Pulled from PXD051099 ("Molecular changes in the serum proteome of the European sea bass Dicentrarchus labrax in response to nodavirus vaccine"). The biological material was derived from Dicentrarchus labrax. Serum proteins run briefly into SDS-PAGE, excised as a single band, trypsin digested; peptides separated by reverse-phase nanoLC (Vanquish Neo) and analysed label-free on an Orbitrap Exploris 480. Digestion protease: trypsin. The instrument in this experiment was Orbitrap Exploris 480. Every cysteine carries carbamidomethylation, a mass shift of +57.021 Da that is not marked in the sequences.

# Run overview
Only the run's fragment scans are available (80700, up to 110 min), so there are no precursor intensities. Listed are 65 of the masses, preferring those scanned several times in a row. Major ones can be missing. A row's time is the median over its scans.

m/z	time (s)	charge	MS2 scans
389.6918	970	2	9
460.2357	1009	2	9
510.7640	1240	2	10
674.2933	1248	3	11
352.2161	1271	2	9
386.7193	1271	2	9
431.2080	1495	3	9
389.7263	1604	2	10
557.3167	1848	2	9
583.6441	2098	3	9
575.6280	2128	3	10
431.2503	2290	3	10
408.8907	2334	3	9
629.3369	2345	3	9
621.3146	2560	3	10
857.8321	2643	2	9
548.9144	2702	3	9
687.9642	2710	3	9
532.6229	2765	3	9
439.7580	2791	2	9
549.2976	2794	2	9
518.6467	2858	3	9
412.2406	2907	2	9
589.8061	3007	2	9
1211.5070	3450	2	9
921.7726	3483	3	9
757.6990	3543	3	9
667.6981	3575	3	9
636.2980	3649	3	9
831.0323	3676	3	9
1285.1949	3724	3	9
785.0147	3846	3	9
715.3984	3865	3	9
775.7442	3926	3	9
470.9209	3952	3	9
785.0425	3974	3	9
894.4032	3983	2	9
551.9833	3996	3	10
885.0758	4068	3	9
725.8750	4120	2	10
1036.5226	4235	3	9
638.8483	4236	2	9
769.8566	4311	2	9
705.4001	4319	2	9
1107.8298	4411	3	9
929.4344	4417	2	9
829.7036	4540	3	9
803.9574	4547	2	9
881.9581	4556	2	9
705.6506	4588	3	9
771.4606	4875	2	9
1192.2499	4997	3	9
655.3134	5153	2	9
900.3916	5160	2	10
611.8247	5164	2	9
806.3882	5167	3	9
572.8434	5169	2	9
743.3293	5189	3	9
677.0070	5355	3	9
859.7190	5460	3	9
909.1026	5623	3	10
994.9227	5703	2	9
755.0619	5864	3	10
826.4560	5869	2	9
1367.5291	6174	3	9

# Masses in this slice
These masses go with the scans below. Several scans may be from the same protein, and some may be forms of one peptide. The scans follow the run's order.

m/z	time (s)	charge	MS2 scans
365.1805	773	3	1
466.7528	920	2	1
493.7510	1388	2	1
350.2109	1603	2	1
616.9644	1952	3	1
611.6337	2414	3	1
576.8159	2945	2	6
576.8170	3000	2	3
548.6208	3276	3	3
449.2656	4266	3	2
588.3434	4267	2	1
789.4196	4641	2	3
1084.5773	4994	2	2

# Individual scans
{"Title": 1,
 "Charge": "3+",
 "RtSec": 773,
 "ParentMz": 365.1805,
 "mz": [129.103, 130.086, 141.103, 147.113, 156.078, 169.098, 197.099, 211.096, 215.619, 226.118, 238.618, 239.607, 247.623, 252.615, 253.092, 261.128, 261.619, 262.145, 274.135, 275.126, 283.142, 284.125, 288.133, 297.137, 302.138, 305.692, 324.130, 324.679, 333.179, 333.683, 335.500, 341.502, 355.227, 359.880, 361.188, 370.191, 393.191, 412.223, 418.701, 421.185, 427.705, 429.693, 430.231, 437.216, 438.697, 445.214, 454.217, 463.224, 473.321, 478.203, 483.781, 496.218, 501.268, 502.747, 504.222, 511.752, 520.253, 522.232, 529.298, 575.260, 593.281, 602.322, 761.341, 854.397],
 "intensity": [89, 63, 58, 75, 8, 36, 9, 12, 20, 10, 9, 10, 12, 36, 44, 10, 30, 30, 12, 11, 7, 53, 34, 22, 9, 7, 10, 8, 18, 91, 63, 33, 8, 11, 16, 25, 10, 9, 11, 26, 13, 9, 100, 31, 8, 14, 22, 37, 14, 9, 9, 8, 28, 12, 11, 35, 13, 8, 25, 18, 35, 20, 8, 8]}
Suggested sequence: no peptide assigned

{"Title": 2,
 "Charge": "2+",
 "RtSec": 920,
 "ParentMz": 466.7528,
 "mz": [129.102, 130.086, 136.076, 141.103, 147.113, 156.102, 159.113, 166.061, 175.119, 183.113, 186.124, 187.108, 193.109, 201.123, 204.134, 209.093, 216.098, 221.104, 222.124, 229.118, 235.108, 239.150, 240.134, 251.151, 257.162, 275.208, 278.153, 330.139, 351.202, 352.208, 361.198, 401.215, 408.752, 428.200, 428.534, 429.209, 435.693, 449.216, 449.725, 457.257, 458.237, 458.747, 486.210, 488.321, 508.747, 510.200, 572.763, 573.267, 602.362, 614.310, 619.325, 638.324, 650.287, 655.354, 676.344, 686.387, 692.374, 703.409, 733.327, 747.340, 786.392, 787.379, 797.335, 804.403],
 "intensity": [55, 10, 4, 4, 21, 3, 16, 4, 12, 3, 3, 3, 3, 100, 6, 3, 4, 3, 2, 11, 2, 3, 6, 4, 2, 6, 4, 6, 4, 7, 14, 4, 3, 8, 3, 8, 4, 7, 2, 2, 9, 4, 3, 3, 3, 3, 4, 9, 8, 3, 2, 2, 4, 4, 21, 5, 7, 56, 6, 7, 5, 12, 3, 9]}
Suggested sequence: KQGGLGNMK
How sure: 0.99
Next best: none found
Ions assigned: {"129.102": "y1-H2O", "130.086": "y1-NH3", "147.113": "y1", "239.150": "b2-H2O", "240.134": "b2-NH3", "257.162": "b2", "278.153": "y2", "449.216": "y4", "458.237": "parent-NH3++", "619.325": "y6", "638.324": "b7-NH3", "655.354": "b7", "676.344": "y7", "786.392": "b8", "787.379": "y8-NH3", "804.403": "y8"}

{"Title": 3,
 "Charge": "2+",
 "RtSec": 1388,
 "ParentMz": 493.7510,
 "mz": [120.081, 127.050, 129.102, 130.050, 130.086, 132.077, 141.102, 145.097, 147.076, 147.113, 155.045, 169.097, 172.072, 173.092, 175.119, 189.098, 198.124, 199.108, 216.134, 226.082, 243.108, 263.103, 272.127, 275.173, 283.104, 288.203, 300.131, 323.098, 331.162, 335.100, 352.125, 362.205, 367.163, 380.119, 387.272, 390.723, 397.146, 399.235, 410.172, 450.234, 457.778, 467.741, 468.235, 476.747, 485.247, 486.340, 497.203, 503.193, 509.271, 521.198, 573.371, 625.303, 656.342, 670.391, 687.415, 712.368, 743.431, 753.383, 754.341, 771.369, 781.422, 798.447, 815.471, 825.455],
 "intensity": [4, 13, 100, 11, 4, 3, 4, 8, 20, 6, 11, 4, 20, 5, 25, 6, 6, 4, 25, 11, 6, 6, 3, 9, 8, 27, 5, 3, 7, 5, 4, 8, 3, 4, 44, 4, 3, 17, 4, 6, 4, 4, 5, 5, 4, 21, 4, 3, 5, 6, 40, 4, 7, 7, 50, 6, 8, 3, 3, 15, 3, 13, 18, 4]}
Suggested sequence: SKDFFSKQ
How sure: 0.99
Next best: none found
Ions assigned: {"120.081": "imm. F", "130.050": "y1-NH3", "147.076": "y1", "198.124": "b2-H2O", "199.108": "b2-NH3", "216.134": "b2", "275.173": "y2", "331.162": "b3", "362.205": "y3", "450.234": "y7++", "485.247": "parent-NH3++", "509.271": "y4", "625.303": "b5", "656.342": "y5", "754.341": "y6-NH3", "771.369": "y6"}
Probable second peptide in the scan: GNQNSVVLR [z=2] - b2 172.072, y1 175.119, y2 288.203, b3 300.131, y3 387.272, y4 486.340, y5 573.371, y6 687.415, y7 815.471

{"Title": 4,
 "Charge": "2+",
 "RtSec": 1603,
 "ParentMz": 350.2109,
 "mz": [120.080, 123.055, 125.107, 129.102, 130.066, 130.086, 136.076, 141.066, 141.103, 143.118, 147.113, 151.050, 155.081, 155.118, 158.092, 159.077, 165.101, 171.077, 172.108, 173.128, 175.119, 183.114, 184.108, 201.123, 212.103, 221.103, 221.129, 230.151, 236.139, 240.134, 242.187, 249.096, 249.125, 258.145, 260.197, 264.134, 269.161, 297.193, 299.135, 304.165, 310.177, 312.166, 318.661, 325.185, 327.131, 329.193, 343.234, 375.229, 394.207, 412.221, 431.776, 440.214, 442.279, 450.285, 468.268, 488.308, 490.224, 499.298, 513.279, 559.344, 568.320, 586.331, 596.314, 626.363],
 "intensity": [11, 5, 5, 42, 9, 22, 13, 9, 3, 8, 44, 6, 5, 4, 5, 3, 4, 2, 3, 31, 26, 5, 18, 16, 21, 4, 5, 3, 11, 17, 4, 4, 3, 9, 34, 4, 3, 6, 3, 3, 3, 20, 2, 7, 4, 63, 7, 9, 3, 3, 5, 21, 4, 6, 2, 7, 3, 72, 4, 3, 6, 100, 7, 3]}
Suggested sequence: LSGIPGR
How sure: 0.50
Next best: LSGLPGR [0.50]
Ions assigned (best match): {"155.081": "PG internal", "158.092": "y1-NH3", "173.128": "a2", "175.119": "y1", "183.114": "b2-H2O", "201.123": "b2", "230.151": "a3", "240.134": "b3-H2O", "258.145": "b3", "312.166": "y3-NH3", "325.185": "GIPG internal", "329.193": "y3", "442.279": "y4", "499.298": "y5", "568.320": "y6-H2O", "586.331": "y6"}

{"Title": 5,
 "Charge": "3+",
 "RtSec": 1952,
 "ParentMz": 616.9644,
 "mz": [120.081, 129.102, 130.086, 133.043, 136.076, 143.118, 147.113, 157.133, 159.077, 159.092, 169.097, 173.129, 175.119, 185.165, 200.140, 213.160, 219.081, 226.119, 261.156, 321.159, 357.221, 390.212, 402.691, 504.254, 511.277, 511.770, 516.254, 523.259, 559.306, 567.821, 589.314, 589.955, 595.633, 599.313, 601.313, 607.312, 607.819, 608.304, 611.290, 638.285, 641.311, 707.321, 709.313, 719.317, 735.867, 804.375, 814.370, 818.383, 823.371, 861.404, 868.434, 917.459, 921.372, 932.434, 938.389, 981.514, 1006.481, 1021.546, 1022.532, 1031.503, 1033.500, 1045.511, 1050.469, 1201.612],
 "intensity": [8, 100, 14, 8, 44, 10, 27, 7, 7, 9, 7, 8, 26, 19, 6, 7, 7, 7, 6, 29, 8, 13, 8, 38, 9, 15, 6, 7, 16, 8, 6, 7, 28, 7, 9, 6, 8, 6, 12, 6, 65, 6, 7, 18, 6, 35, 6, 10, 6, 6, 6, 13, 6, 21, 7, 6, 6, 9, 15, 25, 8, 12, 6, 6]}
Suggested sequence: KGEWM[+15.9949]AVNLYHNSQR
How sure: 0.99
Next best: none found
Ions assigned: {"136.076": "imm. Y", "159.092": "imm. W", "169.097": "b2-NH3", "175.119": "y1", "219.081": "M[+15.9949]A internal", "321.159": "y5++", "390.212": "y3", "402.691": "y6++", "504.254": "y4", "516.254": "y8++", "523.259": "b9++", "595.633": "parent-CH4SO+++", "601.313": "y10++", "611.290": "parent-NH3+++", "641.311": "y5", "719.317": "b6", "804.375": "y6", "818.383": "b7", "823.371": "y13-H2O++", "868.434": "b8-CH4SO", "917.459": "y7", "932.434": "b8", "981.514": "b9-CH4SO", "1031.503": "y8", "1045.511": "b9", "1201.612": "y10"}

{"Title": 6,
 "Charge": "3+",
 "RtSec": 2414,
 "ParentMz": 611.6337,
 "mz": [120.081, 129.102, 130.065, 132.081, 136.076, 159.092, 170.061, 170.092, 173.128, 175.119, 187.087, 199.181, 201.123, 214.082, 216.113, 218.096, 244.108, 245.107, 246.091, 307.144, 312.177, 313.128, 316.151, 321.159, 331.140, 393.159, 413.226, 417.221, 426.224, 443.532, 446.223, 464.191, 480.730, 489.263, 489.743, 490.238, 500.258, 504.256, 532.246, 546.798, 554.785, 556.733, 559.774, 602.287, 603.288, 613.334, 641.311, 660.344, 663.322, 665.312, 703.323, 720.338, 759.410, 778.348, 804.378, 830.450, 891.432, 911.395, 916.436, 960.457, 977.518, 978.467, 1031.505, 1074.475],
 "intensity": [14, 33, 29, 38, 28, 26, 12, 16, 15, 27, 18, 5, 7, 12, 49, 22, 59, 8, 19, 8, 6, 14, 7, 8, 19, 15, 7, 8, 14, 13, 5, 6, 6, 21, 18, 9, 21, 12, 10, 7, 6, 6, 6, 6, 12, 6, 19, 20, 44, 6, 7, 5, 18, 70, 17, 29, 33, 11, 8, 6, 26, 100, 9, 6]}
Compared with scan 5, the neutral mass is about 15.99 Da lighter. Recurring here: scan 5's y1, y4, y5, y5++, y6 and y8. Shifted by that mass: scan 5's b6 to 703.323, b8 to 916.436.
Suggested sequence: KGEWMAVNLYHNSQR
How sure: 0.90
Next best: none found
Ions assigned: {"136.076": "imm. Y", "159.092": "imm. W", "175.119": "y1", "321.159": "y5++", "504.256": "y4", "641.311": "y5", "703.323": "b6", "804.378": "y6", "916.436": "b8", "1031.505": "y8"}

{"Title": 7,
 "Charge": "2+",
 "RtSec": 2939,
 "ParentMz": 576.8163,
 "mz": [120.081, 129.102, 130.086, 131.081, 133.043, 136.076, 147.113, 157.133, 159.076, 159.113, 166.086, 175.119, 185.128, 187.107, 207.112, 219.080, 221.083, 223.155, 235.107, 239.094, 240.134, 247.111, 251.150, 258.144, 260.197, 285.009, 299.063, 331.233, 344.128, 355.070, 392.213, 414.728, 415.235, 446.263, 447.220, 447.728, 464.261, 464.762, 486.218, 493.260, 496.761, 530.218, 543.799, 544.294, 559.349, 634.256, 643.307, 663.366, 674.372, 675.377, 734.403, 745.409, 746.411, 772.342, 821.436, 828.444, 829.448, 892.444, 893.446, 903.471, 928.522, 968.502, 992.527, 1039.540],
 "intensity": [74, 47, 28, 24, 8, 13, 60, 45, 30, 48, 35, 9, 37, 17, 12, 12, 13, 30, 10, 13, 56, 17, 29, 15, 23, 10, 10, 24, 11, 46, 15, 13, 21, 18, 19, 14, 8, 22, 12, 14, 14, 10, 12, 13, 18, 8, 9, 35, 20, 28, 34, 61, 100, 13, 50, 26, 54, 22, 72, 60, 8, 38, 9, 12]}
Suggested sequence: LAFSAGLTTSGK
How sure: 0.99
Next best: none found
Ions assigned: {"120.081": "imm. F", "129.102": "y1-H2O", "130.086": "y1-NH3", "147.113": "y1", "157.133": "a2", "185.128": "b2", "187.107": "y2-NH3", "392.213": "y4", "493.260": "y5", "663.366": "y7", "734.403": "y8", "821.436": "y9", "968.502": "y10", "1039.540": "y11"}
Probable second peptide in the scan: ASVM[+15.9949]ADIDALK [z=2] - b2 159.076, b3 258.144, y2 260.197, y3 331.233, y4 446.263, y6 674.372, y7 745.409, y8 892.444

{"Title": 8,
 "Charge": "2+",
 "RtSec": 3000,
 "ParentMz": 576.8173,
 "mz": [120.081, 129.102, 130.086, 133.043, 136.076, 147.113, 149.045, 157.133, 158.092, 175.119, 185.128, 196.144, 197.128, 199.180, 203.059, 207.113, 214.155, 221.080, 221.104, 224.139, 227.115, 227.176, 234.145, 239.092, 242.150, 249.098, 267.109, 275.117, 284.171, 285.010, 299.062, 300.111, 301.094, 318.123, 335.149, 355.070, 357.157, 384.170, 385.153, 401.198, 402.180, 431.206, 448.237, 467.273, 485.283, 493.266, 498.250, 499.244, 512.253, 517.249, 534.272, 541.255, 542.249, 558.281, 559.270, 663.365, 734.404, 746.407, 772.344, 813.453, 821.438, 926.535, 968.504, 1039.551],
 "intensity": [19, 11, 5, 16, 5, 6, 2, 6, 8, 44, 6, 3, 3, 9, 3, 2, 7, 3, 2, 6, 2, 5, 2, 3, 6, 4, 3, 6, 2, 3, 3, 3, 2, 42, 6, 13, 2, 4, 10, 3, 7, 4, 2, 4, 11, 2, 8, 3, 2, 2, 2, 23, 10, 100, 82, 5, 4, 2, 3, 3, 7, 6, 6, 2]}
The same precursor as scan 7. Shared peaks include that scan's b2, y1, y5, y7, y8, y9, y10 and y11.
Suggested sequence: LAFSAGLTTSGK
How sure: 0.90
Next best: none found
Ions assigned: {"120.081": "imm. F", "129.102": "y1-H2O", "130.086": "y1-NH3", "147.113": "y1", "157.133": "a2", "185.128": "b2", "493.266": "y5", "663.365": "y7", "734.404": "y8", "821.438": "y9", "968.504": "y10", "1039.551": "y11"}

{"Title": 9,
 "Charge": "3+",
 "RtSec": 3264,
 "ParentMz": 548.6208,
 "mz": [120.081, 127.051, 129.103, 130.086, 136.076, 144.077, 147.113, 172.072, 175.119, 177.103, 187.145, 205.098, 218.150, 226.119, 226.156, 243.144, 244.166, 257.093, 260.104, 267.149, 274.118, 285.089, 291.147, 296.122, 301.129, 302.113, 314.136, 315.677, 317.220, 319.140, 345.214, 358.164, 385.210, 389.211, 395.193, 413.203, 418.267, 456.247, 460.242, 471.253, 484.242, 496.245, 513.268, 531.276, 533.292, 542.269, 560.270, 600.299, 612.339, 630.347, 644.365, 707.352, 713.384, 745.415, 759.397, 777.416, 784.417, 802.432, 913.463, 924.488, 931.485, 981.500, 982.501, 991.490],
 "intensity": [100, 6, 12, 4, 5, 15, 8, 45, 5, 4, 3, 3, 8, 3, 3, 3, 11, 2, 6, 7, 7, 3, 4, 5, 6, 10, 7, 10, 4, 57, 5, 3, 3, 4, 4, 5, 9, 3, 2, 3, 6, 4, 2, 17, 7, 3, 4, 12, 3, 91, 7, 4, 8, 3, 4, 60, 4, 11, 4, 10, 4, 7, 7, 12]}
Suggested sequence: NKLDELEGTIADTPK
How sure: 0.99
Next best: none found
Ions assigned: {"129.103": "y1-H2O", "130.086": "y1-NH3", "147.113": "y1", "226.119": "b2-NH3", "226.156": "y2-H2O", "243.144": "b2", "244.166": "y2", "345.214": "y3", "413.203": "b7-NH3++", "460.242": "y4", "471.253": "b4", "513.268": "y5-H2O", "531.276": "y5", "600.299": "b5", "644.365": "y6", "713.384": "b6", "745.415": "y7", "784.417": "y8-H2O", "802.432": "y8", "913.463": "y9-H2O", "931.485": "y9", "982.501": "b9-H2O"}
Probable second peptide in the scan: NGFFPDTVAK [z=2] - b2 172.072, y2 218.150, y3 317.220, b3 319.140, y4 418.267, y5 533.292, y6 630.347, y7 777.416, y8 924.488, y9 981.500

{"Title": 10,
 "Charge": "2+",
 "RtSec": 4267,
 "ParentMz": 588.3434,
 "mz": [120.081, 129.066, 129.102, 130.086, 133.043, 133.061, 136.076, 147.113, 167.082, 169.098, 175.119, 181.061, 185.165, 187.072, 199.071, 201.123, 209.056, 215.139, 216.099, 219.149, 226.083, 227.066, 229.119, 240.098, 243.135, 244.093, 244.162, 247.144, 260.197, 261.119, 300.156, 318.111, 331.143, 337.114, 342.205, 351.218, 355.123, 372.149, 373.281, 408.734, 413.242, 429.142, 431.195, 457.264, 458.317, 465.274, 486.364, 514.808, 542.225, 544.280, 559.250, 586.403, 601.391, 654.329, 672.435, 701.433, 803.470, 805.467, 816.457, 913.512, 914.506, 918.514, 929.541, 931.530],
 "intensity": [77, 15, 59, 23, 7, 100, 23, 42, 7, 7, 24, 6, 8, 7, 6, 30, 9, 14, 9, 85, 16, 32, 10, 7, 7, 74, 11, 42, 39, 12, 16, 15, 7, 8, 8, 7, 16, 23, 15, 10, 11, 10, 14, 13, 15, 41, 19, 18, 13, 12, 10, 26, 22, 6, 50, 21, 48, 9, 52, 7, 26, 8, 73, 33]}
Suggested sequence: FVIDDKGILR
How sure: 0.99
Next best: none found
Ions assigned: {"120.081": "imm. F", "175.119": "y1", "219.149": "a2", "247.144": "b2", "351.218": "y6++", "408.734": "y7++", "465.274": "y8++", "514.808": "y9++", "586.403": "y5", "701.433": "y6", "816.457": "y7", "929.541": "y8"}

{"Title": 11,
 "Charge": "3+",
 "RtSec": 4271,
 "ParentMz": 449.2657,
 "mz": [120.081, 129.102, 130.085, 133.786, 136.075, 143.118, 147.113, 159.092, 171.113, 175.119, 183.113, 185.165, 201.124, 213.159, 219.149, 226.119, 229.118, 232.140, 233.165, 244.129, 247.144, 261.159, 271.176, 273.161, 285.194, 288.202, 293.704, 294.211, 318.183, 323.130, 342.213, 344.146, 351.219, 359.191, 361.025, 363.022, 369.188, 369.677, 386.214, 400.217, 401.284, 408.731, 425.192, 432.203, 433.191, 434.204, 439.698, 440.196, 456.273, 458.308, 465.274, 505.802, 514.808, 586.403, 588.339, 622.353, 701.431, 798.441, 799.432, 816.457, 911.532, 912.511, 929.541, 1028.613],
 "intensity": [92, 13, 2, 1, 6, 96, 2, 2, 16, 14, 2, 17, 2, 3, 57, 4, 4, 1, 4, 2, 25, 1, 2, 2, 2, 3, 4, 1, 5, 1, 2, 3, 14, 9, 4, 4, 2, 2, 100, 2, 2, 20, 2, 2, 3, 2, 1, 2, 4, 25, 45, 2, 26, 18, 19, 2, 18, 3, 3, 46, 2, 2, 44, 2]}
Compared with scan 10, this peptide measures about 170.10 Da heavier. The peaks in common include scan 10's y5, y6, y6++, y7, y7++, y8, y8++ and y9++.
Suggested sequence: GLFVIDDKGILR
How sure: 0.99
Next best: none found
Ions assigned: {"120.081": "imm. F", "143.118": "a2", "171.113": "b2", "175.119": "y1", "185.165": "VI-CO internal", "201.124": "ID-CO internal", "213.159": "VI internal", "219.149": "FV-CO internal", "229.118": "ID internal", "233.165": "LF-CO internal", "244.129": "DK internal", "247.144": "FV internal", "261.159": "LF internal", "271.176": "y2-NH3", "285.194": "y5-NH3++", "288.202": "y2", "293.704": "y5++", "318.183": "b3", "342.213": "y6-H2O++", "344.146": "IDD internal", "351.219": "y6++", "400.217": "y7-NH3++", "401.284": "y3", "408.731": "y7++", "456.273": "y8-H2O++", "458.308": "y4", "465.274": "y8++", "505.802": "y9-H2O++", "514.808": "y9++", "586.403": "y5", "588.339": "y10++", "701.431": "y6", "798.441": "y7-H2O", "799.432": "y7-NH3", "816.457": "y7", "911.532": "y8-H2O", "912.511": "y8-NH3", "929.541": "y8", "1028.613": "y9"}

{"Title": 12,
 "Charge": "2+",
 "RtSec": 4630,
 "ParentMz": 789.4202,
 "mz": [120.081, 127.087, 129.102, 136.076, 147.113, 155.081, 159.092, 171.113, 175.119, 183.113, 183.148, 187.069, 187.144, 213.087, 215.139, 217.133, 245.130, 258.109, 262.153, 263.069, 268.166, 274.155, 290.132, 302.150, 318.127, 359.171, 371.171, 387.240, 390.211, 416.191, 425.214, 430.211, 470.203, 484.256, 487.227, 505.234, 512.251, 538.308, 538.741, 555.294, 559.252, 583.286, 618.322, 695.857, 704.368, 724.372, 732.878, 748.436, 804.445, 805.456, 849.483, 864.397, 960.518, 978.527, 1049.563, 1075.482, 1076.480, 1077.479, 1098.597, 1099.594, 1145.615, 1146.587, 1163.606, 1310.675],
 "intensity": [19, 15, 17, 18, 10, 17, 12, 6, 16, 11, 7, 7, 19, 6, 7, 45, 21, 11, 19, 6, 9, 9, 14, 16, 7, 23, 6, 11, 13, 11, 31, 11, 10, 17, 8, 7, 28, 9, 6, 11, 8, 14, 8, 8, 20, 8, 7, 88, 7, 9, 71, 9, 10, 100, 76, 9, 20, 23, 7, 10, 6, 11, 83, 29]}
Suggested sequence: IGPFNAETPLIYSR
How sure: 0.99
Next best: none found
Ions assigned: {"120.081": "imm. F", "127.087": "GP-CO internal", "136.076": "imm. Y", "155.081": "GP internal", "171.113": "b2", "175.119": "y1", "217.133": "PF-CO internal", "245.130": "PF internal", "262.153": "y2", "268.166": "b3", "302.150": "GPF internal", "359.171": "PFN internal", "416.191": "GPFN internal", "425.214": "y3", "430.211": "PFNA internal", "512.251": "b5-NH3", "559.252": "PFNAE internal", "583.286": "b6-NH3", "695.857": "y12-NH3++", "704.368": "y12++", "724.372": "y13-NH3++", "732.878": "y13++", "748.436": "y6", "849.483": "y7", "960.518": "y8-H2O", "978.527": "y8", "1049.563": "y9", "1146.587": "y10-NH3", "1163.606": "y10", "1310.675": "y11"}

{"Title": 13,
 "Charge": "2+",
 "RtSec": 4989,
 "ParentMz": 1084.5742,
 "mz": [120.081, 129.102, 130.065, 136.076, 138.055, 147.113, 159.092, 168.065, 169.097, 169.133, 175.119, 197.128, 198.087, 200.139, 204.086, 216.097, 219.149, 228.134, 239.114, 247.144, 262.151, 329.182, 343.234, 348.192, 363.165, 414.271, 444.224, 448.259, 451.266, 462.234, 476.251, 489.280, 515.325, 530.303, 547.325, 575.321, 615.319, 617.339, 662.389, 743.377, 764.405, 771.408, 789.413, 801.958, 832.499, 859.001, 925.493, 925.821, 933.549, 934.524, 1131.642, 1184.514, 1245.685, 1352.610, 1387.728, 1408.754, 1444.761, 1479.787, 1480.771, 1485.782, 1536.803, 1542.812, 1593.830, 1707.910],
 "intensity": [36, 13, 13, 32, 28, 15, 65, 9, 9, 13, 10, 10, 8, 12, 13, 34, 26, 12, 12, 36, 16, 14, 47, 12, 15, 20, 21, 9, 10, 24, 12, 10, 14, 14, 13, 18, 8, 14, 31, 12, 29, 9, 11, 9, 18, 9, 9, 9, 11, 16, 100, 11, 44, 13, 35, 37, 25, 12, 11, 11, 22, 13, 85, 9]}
Suggested sequence: VFTNIGGAYNPTTGIFTAPVK
How sure: 0.99
Next best: none found
Ions assigned: {"120.081": "imm. F", "129.102": "y1-H2O", "136.076": "imm. Y", "147.113": "y1", "169.097": "AP internal", "169.133": "PV-CO internal", "197.128": "PV internal", "198.087": "TN-H2O internal", "200.139": "NI-CO internal", "216.097": "TN internal", "219.149": "a2", "228.134": "NI internal", "247.144": "b2", "329.182": "TNI internal", "343.234": "y3", "348.192": "b3", "363.165": "FTN internal", "414.271": "y4", "444.224": "b4-H2O", "462.234": "b4", "476.251": "FTNI internal", "515.325": "y5", "547.325": "a5", "575.321": "b5", "615.319": "b6-NH3", "662.389": "y6", "743.377": "b8-NH3", "832.499": "y8", "933.549": "y9", "1131.642": "y11", "1245.685": "y12", "1408.754": "y13", "1479.787": "y14", "1536.803": "y15", "1593.830": "y16"}

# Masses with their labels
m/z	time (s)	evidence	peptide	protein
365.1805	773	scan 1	unknown	-
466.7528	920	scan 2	KQGGLGNMK	Peroxiredoxin-1 (A0A8C4GTT2)
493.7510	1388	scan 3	SKDFFSKQ	Peroxiredoxin-1 (A0A8C4GTT2)
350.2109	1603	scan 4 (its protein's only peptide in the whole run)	LSGIPGR (I or L uncertain)	a variant or close relative of Ig-like domain-containing protein (A0A8P4KIL5) (rests on one peptide)
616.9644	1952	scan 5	KGEWM[+15.9949]AVNLYHNSQR	C1q domain-containing protein (A0A8C4H1B5)
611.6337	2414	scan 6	KGEWMAVNLYHNSQR	C1q domain-containing protein (A0A8C4H1B5)
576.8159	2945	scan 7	LAFSAGLTTSGK	C1q domain-containing protein (A0A8C4H1B5)
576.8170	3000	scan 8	LAFSAGLTTSGK	C1q domain-containing protein (A0A8C4H1B5)
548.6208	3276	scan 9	NKLDELEGTIADTPK	C1q domain-containing protein (A0A8C4H1B5)
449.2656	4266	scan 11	GLFVIDDKGILR	Peroxiredoxin-1 (A0A8C4GTT2)
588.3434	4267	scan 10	FVIDDKGILR	Peroxiredoxin-1 (A0A8C4GTT2)
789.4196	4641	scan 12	IGPFNAETPLIYSR	C1q domain-containing protein (A0A8C4H1B5)
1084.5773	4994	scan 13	VFTNIGGAYNPTTGIFTAPVK	C1q domain-containing protein (A0A8C4H1B5)

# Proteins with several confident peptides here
- Scans 2, 3, 10 and 11: 4 peptides of Peroxiredoxin-1 (A0A8C4GTT2). These scans cover residues 92-100, 130-141 and 192-199 of its 199 residues.
- Scans 5, 6, 7, 8, 9, 12 and 13: 5 peptides of C1q domain-containing protein (LOC127369262, A0A8C4H1B5). These scans cover residues 162-223 and 237-251 of its 312 residues.